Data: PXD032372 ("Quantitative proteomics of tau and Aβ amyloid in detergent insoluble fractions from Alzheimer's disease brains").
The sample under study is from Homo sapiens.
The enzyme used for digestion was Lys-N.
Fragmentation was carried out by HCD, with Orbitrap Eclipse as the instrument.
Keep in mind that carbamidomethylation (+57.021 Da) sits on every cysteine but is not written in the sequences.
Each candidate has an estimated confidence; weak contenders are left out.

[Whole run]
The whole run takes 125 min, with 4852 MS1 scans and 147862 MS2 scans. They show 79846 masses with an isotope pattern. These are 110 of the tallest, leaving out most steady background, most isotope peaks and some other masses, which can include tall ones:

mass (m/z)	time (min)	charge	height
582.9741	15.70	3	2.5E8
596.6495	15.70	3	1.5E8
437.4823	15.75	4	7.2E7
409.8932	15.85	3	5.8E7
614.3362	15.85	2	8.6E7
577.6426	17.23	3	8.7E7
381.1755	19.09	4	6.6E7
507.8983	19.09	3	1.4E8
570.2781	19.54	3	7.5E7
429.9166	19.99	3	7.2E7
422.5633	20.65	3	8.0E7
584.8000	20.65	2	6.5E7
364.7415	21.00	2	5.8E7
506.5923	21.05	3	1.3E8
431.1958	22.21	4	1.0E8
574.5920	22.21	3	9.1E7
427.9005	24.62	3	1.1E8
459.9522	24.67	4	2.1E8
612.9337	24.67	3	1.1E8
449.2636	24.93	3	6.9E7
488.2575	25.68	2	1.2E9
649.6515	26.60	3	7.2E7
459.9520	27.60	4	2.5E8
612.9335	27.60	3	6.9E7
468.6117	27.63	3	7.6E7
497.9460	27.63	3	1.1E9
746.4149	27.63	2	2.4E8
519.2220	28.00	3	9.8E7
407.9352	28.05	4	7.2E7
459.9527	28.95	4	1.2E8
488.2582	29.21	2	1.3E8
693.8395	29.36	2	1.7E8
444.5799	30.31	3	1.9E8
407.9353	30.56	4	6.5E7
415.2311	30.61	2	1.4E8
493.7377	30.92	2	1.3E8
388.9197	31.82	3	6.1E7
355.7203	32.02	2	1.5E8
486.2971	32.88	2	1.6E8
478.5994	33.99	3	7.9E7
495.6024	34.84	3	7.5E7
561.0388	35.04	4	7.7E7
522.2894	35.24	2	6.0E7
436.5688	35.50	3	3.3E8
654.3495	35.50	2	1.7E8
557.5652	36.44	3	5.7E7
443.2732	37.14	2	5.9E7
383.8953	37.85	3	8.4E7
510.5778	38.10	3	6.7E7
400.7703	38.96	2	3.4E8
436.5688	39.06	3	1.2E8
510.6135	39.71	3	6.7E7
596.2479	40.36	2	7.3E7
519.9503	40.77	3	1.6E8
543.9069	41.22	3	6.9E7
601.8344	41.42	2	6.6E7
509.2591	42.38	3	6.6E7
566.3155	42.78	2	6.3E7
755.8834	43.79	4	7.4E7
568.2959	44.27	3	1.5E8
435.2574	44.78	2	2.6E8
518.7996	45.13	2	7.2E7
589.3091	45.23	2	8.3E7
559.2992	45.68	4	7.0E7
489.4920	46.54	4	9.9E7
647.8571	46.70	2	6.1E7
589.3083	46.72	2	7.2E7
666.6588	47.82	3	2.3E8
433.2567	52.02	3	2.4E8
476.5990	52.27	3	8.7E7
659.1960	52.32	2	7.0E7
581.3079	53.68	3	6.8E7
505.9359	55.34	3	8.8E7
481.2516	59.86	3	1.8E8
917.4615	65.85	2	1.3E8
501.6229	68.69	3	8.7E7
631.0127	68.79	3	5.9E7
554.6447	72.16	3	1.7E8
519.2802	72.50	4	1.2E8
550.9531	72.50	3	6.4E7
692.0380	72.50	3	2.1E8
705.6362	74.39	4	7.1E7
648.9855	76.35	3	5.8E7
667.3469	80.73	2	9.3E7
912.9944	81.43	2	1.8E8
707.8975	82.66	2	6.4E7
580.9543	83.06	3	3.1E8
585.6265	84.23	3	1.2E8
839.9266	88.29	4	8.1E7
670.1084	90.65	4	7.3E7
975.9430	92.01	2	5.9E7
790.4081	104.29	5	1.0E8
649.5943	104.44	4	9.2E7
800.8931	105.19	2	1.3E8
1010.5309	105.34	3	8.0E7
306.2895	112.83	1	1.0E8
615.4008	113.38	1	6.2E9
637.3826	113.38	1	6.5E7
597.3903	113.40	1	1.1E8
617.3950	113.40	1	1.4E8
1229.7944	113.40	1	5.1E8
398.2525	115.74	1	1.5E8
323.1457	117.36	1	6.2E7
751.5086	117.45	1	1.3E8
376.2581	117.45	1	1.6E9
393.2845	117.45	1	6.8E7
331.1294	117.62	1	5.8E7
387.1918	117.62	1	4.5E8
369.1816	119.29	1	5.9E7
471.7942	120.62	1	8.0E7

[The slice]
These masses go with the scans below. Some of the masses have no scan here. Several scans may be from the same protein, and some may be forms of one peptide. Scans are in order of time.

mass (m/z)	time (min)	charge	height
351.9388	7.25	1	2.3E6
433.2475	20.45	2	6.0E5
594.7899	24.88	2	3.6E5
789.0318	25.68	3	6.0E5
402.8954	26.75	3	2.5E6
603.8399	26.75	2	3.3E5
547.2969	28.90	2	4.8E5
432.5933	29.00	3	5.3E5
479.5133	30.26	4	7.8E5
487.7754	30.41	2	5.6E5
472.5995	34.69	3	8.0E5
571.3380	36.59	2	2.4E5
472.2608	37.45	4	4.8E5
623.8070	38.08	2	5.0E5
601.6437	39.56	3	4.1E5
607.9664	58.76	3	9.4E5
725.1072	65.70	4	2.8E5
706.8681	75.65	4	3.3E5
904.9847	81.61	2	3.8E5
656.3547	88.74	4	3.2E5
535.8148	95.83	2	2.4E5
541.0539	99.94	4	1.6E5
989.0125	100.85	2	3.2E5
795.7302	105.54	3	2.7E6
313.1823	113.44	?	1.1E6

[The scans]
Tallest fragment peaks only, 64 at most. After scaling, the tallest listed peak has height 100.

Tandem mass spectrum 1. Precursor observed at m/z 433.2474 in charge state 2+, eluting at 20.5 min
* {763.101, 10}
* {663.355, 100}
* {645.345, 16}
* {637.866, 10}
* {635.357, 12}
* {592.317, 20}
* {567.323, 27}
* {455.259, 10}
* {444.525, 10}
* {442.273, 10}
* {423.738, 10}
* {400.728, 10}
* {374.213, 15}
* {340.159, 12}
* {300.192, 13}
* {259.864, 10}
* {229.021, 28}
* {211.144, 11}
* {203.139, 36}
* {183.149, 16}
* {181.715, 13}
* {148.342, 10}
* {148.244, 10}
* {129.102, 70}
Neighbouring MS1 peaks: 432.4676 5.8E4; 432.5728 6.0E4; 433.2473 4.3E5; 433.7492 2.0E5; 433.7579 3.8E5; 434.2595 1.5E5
Leading candidate: KHASPAALA, 0.90
Assigned peaks:
203.139: y2
442.273: y5
592.317: b6
663.355: b7
645.345: b7-H2O

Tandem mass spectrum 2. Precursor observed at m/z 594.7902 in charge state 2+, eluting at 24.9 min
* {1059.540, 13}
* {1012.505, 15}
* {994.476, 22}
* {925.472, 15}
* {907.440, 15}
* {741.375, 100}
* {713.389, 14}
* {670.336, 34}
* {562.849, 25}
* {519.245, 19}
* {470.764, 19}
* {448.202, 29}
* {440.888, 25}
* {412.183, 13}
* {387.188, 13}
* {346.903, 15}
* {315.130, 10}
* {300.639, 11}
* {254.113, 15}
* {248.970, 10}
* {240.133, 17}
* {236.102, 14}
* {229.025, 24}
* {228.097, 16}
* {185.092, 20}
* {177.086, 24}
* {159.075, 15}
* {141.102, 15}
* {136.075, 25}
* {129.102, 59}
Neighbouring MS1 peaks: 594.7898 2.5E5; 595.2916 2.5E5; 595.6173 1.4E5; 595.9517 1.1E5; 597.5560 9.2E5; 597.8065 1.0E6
Leading candidate: KEEPSVAPSSTG, 0.90
Assigned peaks:
177.086: y2
448.202: y5
519.245: y6
387.188: b3
670.336: b6
741.375: b7
925.472: b9
1012.505: b10
159.075: y2-H2O
240.133: b2-H2O
907.440: b9-H2O
994.476: b10-H2O
185.092: int. PS

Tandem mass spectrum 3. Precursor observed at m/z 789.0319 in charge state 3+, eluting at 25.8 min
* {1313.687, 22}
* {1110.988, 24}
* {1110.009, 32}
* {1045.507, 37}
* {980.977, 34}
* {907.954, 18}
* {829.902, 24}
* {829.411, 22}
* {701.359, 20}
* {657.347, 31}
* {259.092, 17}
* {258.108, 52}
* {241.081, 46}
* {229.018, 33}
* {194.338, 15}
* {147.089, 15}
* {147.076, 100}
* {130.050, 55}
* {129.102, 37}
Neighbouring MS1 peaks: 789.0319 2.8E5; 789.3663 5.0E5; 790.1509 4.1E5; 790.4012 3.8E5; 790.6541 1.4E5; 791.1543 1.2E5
Leading candidate: KKLEKEEEEGISQESSEEEQ, 0.90
Assigned peaks:
147.076: y1
129.102: b2^2
1313.687: b11
657.347: b11^2
829.411: b14^2
980.977: b17^2
1110.009: b19^2
130.050: y1-NH3
258.108: y2-H2O
259.092: y2-NH3

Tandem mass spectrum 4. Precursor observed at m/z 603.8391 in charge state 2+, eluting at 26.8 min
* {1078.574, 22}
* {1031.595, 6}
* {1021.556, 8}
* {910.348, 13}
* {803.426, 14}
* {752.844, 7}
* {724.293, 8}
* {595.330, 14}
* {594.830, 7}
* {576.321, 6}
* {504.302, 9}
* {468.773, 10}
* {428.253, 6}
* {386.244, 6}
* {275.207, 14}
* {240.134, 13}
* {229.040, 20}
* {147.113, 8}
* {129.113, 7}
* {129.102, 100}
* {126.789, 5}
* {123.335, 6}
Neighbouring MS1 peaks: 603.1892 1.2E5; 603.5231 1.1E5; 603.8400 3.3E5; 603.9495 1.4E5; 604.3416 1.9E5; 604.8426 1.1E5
Leading candidate: KGEIFLDEKK, 0.99
Assigned peaks:
147.113: y1
275.207: y2
1021.556: y8
1078.574: y9
428.253: b4
803.426: b7
129.102: y1-H2O
386.244: y3-H2O
594.830: prec-H2O^2
595.330: prec-NH3^2

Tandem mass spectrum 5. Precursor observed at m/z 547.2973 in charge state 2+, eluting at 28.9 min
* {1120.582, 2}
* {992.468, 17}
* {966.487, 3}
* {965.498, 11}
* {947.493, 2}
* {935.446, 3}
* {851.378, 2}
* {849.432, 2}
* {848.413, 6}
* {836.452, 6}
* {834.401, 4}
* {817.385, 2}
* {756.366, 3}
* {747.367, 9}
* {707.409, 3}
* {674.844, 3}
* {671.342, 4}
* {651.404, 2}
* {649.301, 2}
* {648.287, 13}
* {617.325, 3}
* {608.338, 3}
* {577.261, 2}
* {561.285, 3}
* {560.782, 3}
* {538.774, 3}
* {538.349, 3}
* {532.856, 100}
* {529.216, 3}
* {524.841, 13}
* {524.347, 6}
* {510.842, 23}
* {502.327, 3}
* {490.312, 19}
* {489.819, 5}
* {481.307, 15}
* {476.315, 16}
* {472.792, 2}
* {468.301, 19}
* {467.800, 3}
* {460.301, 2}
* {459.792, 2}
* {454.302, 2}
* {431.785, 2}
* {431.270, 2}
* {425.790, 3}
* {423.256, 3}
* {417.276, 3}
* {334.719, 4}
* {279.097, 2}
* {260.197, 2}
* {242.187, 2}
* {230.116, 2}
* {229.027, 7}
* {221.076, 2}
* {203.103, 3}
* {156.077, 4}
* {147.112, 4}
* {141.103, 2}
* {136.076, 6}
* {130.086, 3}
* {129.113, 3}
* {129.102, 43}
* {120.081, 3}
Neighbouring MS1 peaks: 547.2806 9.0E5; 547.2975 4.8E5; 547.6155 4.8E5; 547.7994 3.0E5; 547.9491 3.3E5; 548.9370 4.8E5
Leading candidate: KEEVGQYLK, 0.90
Assigned peaks:
147.112: y1
260.197: y2
423.256: y3
608.338: y5
707.409: y6
836.452: y7
965.498: y8
671.342: b6
834.401: b7
947.493: b8
129.102: y1-H2O
130.086: y1-NH3
242.187: y2-H2O
817.385: b7-NH3
538.774: prec-NH3^2
136.076: Imm-Y
Probable second peptide in the scan: KYDLKGSTVAREASD (3+, m/z 547.28): y2 221.076, y5 577.261, y7 747.367, y8 848.413, y9 935.446, y10 992.468

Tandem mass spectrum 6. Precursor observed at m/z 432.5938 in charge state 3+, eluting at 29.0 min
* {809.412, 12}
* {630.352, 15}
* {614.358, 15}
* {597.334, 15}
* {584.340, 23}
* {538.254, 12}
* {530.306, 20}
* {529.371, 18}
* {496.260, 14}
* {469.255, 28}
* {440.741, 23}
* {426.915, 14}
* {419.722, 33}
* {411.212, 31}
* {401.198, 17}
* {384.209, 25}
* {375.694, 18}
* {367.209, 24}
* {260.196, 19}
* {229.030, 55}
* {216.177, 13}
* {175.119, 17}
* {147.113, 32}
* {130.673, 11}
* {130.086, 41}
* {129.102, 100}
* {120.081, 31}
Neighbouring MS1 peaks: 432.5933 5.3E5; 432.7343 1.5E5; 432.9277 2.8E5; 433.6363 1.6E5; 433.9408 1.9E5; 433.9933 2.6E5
Leading candidate: KGTEITHAVVIK, 0.99
Assigned peaks:
147.113: y1
260.196: y2
529.371: y5
584.340: y11^2
630.352: b6
384.209: b7^2
419.722: b8^2
469.255: b9^2
129.102: y1-H2O
130.086: y1-NH3
375.694: b7-NH3^2
411.212: b8-NH3^2
426.915: prec-NH3^3

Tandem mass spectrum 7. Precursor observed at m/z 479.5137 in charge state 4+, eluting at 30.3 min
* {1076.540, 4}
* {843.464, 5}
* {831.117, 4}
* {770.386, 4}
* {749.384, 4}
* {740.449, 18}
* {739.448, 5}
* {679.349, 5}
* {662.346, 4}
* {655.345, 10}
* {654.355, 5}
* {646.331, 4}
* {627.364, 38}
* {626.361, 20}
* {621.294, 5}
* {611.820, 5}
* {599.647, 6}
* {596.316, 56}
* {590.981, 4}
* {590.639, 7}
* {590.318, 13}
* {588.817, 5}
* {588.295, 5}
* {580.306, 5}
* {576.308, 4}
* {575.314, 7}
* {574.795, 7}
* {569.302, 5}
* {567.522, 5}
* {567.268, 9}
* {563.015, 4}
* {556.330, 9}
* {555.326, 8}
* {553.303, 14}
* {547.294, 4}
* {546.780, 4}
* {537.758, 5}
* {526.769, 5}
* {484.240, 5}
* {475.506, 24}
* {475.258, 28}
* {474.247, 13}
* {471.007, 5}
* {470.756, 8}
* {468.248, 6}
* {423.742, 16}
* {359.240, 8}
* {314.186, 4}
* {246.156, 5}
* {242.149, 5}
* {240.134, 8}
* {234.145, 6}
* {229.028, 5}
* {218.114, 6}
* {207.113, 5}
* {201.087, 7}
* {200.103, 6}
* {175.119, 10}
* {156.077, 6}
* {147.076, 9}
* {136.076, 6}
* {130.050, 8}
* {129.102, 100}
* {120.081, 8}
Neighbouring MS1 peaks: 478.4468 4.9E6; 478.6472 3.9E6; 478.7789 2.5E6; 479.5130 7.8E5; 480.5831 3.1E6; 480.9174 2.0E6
Leading candidate: KETAQRRVLEESELAR, 0.90
Assigned peaks:
175.119: y1
246.156: y2
359.240: y3
575.314: y5
553.303: y14^3
596.316: y15^3
240.134: b2-H2O
770.386: b13-NH3^2
475.258: prec-NH3^4
475.506: prec-NH3^4 iso1

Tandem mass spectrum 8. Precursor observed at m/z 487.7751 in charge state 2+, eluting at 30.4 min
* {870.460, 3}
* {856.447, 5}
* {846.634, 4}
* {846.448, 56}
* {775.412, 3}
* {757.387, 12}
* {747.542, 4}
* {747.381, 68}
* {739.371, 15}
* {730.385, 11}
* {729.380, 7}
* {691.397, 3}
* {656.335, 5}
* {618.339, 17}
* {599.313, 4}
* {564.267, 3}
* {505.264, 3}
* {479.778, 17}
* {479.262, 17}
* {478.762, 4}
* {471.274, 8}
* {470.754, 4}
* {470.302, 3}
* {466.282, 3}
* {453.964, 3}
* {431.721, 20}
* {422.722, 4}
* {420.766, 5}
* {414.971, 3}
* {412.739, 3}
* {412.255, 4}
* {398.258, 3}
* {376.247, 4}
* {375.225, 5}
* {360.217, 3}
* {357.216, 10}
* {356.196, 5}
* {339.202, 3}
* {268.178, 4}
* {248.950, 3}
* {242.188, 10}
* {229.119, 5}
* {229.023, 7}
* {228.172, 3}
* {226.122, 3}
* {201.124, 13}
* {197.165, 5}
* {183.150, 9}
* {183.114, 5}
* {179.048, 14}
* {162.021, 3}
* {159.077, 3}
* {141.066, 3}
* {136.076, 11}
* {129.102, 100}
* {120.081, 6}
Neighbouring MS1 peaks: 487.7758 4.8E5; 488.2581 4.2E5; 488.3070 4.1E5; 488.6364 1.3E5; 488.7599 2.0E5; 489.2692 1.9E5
Leading candidate: KVELRVAC, 0.99
Assigned peaks:
179.048: y1
505.264: y4
618.339: y5
747.381: y6
846.448: y7
228.172: b2
357.216: b3
470.302: b4
729.380: y6-H2O
339.202: b3-H2O
478.762: prec-H2O^2
479.262: prec-NH3^2

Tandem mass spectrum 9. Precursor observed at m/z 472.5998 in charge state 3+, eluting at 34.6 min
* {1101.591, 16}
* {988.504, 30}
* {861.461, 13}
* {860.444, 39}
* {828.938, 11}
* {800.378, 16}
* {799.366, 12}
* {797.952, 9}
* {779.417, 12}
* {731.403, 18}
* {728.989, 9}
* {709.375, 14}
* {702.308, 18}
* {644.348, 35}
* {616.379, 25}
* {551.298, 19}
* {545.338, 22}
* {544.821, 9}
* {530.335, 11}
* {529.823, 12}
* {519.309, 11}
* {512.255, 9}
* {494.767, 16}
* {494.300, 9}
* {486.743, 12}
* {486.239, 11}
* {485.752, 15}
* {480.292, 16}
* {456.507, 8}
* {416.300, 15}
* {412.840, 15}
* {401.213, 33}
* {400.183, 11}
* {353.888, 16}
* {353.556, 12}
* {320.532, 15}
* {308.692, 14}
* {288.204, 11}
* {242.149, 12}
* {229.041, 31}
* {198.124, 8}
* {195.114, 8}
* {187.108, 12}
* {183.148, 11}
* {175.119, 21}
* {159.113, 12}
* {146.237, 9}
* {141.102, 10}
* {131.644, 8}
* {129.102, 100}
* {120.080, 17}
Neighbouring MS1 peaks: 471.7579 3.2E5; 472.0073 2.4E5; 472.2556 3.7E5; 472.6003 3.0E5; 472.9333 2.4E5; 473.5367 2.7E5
Leading candidate: KSVLQEDAEKLR, 0.99
Assigned peaks:
175.119: y1
288.204: y2
416.300: y3
545.338: y4
616.379: y5
308.692: y5^2
731.403: y6
860.444: y7
988.504: y8
1101.591: y9
551.298: y9^2
644.348: y11^2
485.752: y8-H2O^2
486.239: y8-NH3^2
198.124: b2-H2O
486.743: y8-NH3^2 iso1

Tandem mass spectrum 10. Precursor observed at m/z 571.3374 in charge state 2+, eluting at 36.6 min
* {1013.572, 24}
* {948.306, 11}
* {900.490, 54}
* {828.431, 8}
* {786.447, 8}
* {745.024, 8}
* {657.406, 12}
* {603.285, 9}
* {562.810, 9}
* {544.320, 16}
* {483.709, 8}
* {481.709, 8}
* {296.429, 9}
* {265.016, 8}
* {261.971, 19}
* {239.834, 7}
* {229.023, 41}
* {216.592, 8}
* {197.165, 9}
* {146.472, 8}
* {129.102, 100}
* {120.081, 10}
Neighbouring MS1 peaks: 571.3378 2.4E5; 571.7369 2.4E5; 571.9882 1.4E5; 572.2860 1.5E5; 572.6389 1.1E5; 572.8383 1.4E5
Leading candidate: KLNEILQARG, 0.99
Assigned peaks:
544.320: y5
657.406: y6
786.447: y7
900.490: y8
1013.572: y9

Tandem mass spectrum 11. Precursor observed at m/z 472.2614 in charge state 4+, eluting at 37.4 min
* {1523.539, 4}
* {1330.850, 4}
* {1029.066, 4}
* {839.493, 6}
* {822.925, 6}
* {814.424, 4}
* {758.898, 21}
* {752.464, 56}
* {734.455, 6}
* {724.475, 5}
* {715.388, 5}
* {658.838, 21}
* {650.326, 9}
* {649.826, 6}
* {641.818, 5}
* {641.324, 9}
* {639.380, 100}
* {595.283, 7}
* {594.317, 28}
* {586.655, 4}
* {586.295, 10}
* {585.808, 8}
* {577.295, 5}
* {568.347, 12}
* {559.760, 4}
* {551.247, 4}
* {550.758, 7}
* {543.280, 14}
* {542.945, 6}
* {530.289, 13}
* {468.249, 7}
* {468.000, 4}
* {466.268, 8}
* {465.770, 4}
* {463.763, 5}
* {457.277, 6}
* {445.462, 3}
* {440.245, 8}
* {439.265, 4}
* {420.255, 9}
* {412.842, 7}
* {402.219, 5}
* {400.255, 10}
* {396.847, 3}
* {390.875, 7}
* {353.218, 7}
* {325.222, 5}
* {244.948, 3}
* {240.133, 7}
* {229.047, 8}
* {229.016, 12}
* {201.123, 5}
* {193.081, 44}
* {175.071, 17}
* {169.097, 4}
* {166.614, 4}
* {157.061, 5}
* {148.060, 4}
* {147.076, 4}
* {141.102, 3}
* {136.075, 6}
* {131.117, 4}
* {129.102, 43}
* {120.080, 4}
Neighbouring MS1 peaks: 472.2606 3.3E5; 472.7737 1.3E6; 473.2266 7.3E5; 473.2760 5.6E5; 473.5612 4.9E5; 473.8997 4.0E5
Leading candidate: KLQSLEQEKGRWRVE, 0.99
Assigned peaks:
148.060: y1
465.770: y7^2
530.289: y8^2
594.317: y9^2
658.838: y10^2
715.388: y11^2
758.898: y12^2
822.925: y13^2
586.655: y14^3
457.277: b4
585.808: y9-NH3^2
650.326: y10-NH3^2
353.218: b3-NH3
439.265: b4-H2O
468.000: prec-NH3^4
468.249: prec-NH3^4 iso1
Probable second peptide in the scan: KSLAPAAISS (2+, m/z 472.77): y2 193.081, b4 400.255, b6 568.347, b7 639.380, b8 752.464, b9 839.493

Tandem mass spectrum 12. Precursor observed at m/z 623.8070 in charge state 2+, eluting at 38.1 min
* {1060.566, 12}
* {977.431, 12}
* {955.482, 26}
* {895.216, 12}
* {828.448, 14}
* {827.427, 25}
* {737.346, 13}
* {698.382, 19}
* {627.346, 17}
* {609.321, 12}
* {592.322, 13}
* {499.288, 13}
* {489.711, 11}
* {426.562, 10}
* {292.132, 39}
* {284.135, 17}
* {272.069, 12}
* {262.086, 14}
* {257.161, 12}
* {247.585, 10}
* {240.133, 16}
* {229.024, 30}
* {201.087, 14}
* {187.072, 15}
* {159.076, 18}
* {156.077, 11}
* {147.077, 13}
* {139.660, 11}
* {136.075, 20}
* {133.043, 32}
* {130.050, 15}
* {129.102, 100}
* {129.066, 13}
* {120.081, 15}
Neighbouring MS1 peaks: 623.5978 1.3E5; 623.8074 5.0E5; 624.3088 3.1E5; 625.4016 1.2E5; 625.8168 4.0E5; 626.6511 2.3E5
Leading candidate: KEQIQAEQCL, 0.98
Assigned peaks:
292.132: y2
499.288: b4
627.346: b5
698.382: b6
827.427: b7
955.482: b8
240.133: b2-H2O
133.043: Imm-C(cam)

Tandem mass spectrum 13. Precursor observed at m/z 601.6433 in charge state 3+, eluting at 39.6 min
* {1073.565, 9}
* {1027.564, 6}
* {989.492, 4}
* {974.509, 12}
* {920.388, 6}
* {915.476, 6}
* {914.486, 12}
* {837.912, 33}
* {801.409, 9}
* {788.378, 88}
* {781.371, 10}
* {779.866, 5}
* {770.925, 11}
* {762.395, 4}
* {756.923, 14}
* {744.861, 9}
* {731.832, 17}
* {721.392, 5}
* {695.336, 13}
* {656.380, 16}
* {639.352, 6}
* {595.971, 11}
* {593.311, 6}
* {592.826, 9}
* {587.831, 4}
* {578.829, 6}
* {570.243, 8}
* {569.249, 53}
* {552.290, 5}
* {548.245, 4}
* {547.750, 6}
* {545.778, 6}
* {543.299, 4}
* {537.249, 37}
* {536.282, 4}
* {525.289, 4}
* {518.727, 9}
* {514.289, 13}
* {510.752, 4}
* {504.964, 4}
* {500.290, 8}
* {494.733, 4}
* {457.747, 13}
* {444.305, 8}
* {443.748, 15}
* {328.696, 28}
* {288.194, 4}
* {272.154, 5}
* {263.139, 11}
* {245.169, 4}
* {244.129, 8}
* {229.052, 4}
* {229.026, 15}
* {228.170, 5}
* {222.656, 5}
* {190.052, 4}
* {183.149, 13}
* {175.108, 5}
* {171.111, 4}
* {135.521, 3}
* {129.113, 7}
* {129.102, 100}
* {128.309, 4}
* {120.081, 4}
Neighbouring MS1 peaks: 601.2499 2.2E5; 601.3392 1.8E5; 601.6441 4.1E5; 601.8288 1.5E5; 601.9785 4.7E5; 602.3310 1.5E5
Leading candidate: KVSVNSLCSGDPDRRL, 0.90
Assigned peaks:
444.305: y3
222.656: y3^2
656.380: y5
328.696: y5^2
915.476: y8
695.336: y12^2
744.861: y13^2
788.378: y14^2
837.912: y15^2
228.170: b2
639.352: y5-NH3
779.866: y14-NH3^2
595.971: prec-NH3^3
525.289: int. PDRR
129.113: Imm-R
Probable second peptide in the scan: KVCARGEIIGV (2+, m/z 601.34): y2 175.108, y3 288.194, b8 914.486, y9 974.509, b9 1027.564

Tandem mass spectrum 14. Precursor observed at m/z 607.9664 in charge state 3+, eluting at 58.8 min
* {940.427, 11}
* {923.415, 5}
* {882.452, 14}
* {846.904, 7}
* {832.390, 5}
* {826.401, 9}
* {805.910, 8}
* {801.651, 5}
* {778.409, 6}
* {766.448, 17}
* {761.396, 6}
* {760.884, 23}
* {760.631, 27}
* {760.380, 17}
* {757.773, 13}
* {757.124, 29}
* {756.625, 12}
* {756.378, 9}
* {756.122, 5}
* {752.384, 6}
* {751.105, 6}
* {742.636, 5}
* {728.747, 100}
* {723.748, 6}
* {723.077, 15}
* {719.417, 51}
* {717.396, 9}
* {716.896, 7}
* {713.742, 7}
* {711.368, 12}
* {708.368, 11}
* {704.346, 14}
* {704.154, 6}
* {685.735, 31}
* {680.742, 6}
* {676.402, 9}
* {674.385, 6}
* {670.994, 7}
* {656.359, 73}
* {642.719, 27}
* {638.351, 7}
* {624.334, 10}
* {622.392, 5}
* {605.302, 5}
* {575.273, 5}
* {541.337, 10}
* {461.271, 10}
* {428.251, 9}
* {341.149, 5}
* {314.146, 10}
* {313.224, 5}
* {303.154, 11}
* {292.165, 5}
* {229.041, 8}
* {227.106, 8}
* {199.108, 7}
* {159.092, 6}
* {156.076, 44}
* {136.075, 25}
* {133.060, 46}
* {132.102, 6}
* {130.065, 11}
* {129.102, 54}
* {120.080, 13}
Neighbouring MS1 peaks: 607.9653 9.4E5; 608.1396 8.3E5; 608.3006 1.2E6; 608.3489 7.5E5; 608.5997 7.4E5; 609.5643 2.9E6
Leading candidate: KALDLDPENDSYKSNL, 0.99
Assigned peaks:
132.102: y1
461.271: y4
624.334: y5
711.368: y6
826.401: y7
940.427: y8
313.224: b3
428.251: b4
541.337: b5
656.359: b6
882.452: b8
923.415: y8-NH3
638.351: b6-H2O
136.075: Imm-Y

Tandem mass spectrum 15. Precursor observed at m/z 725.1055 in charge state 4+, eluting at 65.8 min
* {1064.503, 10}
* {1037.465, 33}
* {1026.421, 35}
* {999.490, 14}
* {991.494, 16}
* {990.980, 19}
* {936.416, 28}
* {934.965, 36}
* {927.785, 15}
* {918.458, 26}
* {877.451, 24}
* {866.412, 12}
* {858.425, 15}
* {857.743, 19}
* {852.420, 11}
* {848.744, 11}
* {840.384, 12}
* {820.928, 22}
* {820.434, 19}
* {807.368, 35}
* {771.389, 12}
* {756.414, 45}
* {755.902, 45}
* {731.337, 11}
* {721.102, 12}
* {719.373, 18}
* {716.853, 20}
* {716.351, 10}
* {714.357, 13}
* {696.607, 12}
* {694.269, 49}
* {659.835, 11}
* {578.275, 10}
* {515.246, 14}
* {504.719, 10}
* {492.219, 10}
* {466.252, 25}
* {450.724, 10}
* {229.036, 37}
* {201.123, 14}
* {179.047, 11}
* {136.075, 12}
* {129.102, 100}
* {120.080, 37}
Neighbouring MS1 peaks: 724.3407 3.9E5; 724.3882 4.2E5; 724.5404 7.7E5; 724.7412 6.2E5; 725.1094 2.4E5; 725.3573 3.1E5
Leading candidate: KRLDEEEEDNEGGEWERVRGGVPLV, 0.90
Assigned peaks:
755.902: y14^2
820.434: y15^2
877.451: y16^2
934.965: y17^2
999.490: y18^2
771.389: b6
450.724: b7^2
515.246: b8^2
990.980: y18-NH3^2
820.928: y15^2 iso1

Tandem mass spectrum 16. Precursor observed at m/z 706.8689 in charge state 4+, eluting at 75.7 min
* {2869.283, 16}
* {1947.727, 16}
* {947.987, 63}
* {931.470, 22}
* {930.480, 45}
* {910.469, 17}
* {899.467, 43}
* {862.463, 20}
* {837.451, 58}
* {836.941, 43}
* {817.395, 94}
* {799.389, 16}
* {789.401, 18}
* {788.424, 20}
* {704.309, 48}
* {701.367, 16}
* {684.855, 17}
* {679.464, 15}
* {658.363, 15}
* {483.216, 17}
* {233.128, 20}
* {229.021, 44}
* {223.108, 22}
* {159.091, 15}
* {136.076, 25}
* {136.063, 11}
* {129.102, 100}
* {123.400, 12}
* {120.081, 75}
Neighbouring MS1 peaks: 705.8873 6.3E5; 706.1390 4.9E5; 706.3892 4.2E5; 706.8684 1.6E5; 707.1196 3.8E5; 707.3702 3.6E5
Leading candidate: KETSEELLPPPVQTQIKGHASAPYFG, 0.60
Assigned peaks:
223.108: y2
899.467: y17^2
947.987: y18^2
704.309: b6
817.395: b7
930.480: b8
799.389: b7-H2O
789.401: a7
120.081: Imm-F
136.076: Imm-Y

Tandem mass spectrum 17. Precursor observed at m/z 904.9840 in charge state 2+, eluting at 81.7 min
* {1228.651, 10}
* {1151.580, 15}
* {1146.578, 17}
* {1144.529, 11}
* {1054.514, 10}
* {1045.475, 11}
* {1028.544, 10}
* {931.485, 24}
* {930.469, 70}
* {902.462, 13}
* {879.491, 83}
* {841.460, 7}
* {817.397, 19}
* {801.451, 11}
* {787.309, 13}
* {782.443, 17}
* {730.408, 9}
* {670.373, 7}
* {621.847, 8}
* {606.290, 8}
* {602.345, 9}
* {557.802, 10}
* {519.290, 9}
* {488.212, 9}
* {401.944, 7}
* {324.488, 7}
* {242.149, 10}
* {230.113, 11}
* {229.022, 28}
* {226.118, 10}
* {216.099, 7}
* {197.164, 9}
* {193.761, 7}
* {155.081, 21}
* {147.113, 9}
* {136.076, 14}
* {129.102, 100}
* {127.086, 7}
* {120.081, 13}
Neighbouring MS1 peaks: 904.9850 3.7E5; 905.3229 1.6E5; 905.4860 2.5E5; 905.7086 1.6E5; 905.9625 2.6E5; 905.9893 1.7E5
Leading candidate: KETSEELLPPPVQTQI, 0.60
Assigned peaks:
782.443: y7
879.491: y8
817.397: b7
930.469: b8
242.149: y2-H2O
519.290: int. PPPVQ

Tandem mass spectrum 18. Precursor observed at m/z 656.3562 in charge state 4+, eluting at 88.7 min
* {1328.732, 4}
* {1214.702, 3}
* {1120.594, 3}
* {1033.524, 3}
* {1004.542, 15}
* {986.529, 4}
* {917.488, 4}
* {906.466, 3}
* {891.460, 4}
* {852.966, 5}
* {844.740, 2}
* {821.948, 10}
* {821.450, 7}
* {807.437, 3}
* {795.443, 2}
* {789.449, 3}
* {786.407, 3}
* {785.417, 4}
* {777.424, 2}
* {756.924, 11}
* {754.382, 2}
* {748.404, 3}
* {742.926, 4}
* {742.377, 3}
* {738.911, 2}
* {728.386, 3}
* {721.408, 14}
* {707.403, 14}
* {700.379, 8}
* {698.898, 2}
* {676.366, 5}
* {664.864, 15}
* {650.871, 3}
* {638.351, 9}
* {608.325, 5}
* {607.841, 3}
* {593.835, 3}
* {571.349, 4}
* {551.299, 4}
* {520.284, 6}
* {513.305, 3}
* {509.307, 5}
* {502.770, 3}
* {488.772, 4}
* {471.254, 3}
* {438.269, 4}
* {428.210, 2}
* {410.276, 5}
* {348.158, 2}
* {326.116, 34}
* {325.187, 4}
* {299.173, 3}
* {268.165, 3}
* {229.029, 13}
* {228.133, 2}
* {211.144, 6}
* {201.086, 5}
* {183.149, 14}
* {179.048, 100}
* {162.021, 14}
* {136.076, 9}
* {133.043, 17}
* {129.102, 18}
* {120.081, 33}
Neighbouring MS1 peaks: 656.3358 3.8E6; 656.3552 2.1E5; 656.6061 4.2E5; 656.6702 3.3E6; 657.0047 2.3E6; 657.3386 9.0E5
Leading candidate: KAALEYLEDIDLKTLEKEPRTF, 0.90
Assigned peaks:
520.284: y4
777.424: y6
906.466: y7
1120.594: y9
738.911: y12^2
795.443: y13^2
852.966: y14^2
917.488: y15^2
513.305: b5
676.366: b6
789.449: b7
1033.524: b9
120.081: Imm-F
136.076: Imm-Y

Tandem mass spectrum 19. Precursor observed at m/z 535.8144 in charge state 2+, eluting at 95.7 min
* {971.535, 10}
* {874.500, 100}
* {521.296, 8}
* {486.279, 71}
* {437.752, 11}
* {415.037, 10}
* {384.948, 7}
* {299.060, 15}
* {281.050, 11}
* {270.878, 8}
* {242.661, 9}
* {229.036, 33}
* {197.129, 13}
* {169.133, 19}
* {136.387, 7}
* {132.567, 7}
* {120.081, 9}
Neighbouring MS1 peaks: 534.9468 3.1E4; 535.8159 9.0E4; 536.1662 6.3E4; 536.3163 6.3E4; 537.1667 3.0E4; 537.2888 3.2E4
Leading candidate: VPQVNSKLVS, 0.60
Assigned peaks:
874.500: y8
437.752: y8^2
486.279: y9^2
197.129: b2
169.133: a2

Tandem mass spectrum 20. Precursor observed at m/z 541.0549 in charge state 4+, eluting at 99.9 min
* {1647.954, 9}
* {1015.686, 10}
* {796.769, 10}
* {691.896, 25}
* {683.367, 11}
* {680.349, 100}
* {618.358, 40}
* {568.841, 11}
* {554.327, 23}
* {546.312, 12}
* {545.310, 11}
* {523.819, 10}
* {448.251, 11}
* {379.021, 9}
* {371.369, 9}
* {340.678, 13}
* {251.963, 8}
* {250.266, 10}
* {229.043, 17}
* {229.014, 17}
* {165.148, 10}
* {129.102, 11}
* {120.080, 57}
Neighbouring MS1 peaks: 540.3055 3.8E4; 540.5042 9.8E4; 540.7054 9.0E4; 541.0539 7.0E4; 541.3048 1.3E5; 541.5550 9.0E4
Leading candidate: KGEPVLRDIVQFVPFRNF, 0.90
Assigned peaks:
680.349: y5
340.678: y5^2
448.251: b8^2
554.327: b10^2
618.358: b11^2
691.896: b12^2
120.080: Imm-F

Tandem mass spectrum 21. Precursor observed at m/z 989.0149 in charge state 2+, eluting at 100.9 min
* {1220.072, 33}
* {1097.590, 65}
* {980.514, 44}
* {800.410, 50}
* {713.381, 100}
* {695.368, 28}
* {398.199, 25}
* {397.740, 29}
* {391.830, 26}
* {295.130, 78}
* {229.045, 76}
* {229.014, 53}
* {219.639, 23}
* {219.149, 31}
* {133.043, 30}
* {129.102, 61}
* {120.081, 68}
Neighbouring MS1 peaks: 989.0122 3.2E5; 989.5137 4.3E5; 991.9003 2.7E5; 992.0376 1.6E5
Leading candidate: KLDADAVSPTVSQLSAVFE, 0.60
Assigned peaks:
295.130: y2
713.381: b7
800.410: b8
1097.590: b11
695.368: b7-H2O
980.514: prec-NH3^2
120.081: Imm-F

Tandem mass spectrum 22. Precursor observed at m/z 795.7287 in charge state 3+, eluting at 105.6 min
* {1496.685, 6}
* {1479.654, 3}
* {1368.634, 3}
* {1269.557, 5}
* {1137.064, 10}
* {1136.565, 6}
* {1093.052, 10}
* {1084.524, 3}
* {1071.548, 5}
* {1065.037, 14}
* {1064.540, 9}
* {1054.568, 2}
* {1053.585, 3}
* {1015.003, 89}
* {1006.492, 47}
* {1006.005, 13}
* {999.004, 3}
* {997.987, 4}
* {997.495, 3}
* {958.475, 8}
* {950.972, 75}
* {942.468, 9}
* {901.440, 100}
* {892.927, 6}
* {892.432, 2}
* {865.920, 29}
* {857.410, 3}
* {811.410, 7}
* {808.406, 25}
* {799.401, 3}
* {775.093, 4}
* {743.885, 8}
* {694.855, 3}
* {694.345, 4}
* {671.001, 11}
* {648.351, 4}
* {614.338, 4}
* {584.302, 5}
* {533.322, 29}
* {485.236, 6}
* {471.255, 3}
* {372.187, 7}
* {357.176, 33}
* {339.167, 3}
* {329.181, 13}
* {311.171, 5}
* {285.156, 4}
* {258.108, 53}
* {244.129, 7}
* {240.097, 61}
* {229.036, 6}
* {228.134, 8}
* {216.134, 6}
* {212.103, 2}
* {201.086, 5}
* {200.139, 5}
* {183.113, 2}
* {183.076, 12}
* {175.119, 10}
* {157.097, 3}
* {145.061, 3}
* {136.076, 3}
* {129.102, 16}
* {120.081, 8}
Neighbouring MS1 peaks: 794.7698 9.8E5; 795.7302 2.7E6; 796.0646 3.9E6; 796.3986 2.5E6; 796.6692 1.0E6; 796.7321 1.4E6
Leading candidate: [Acetyl]-ASGVQVADEVCRIFYDMKVR, 0.99
Assigned peaks:
175.119: y1
533.322: y4
648.351: y5
811.410: y6
958.475: y7
614.338: y9^2
694.345: y10^2
743.885: y11^2
808.406: y12^2
865.920: y13^2
901.440: y14^2
950.972: y15^2
1015.003: y16^2
1064.540: y17^2
1093.052: y18^2
1136.565: y19^2
201.086: b2
258.108: b3
357.176: b4
485.236: b5
584.302: b6
799.401: y12-H2O^2
857.410: y13-NH3^2
892.432: y14-H2O^2
892.927: y14-NH3^2
942.468: y15-NH3^2
1006.005: y16-H2O^2
1006.492: y16-NH3^2
1084.524: y18-NH3^2
183.076: b2-H2O
240.097: b3-H2O
339.167: b4-H2O
329.181: a4
129.102: int. GV-CO
145.061: int. SG
157.097: int. GV
200.139: int. VQ-CO
228.134: int. VQ
244.129: int. SGV
285.156: int. GVQ
372.187: int. SGVQ
120.081: Imm-F
136.076: Imm-Y
1065.037: y17^2 iso1
1137.064: y19^2 iso1

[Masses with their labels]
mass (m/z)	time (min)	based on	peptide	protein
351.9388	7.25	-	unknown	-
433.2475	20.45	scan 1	KHASPAALA	CPNE4
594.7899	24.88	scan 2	KEEPSVAPSSTG	NDUFAF2
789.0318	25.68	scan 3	KKLEKEEEEGISQESSEEEQ	HMGA1
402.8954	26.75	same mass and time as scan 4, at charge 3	KGEIFLDEKK	PRXL2A
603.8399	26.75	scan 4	KGEIFLDEKK	PRXL2A
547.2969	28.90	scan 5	KEEVGQYLK	PTRHD1
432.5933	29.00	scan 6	KGTEITHAVVIK	EIF3C (or a close relative)
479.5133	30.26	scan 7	KETAQRRVLEESELAR	PPP1R9B
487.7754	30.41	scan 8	KVELRVAC	CPNE4
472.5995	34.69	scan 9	KSVLQEDAEKLR	RABEP1
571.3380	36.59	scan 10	KLNEILQARG	EIF3C (or a close relative)
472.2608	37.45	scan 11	KLQSLEQEKGRWRVE	PPP1R9B
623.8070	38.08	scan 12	KEQIQAEQCL	RABEP1
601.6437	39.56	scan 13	KVSVNSLCSGDPDRRL	CPNE4
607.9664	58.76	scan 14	KALDLDPENDSYKSNL	SGTB
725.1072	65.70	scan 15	KRLDEEEEDNEGGEWERVRGGVPLV	EIF3C
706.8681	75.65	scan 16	KETSEELLPPPVQTQIKGHASAPYFG (uncertain)	NDUFAF2, if the peptide is right
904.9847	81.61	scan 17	KETSEELLPPPVQTQI (uncertain)	NDUFAF2, if the peptide is right
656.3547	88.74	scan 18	KAALEYLEDIDLKTLEKEPRTF	PRXL2A
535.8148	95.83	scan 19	VPQVNSKLVS (uncertain)	PPP1R9B, if the peptide is right
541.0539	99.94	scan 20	KGEPVLRDIVQFVPFRNF	CPNE4
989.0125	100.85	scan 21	KLDADAVSPTVSQLSAVFE (uncertain)	PPP1R9B, if the peptide is right
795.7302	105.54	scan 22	[Acetyl]-ASGVQVADEVCRIFYDMKVR	DSTN
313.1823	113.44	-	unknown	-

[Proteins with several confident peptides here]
- Scans 1, 8, 13 and 20: 4 peptides of Copine-4 (CPNE4, Q96A23). These scans cover residues 25-32, 211-226 and 494-520 of its 557 residues.
- Scans 4 and 18: 2 peptides of Peroxiredoxin-like 2A (PRXL2A, Q9BRX8). These scans cover residues 43-64 and 129-138 of its 229 residues.
- Scans 6, 10 and 15: 3 peptides of Eukaryotic translation initiation factor 3 subunit C (EIF3C, Q99613). These scans cover residues 287-311 and 320-341 of its 913 residues. 2 of the peptides could also come from a close relative.
- Scans 7 and 11: 2 peptides of Neurabin-2 (PPP1R9B, Q96SB3). These scans cover residues 691-705 and 775-790 of its 817 residues. Scans 19 and 21 may belong here too.
- Scans 9 and 12: 2 peptides of Rab GTPase-binding effector protein 1 (RABEP1, Q15276). These scans cover residues 245-256 and 710-719 of its 862 residues.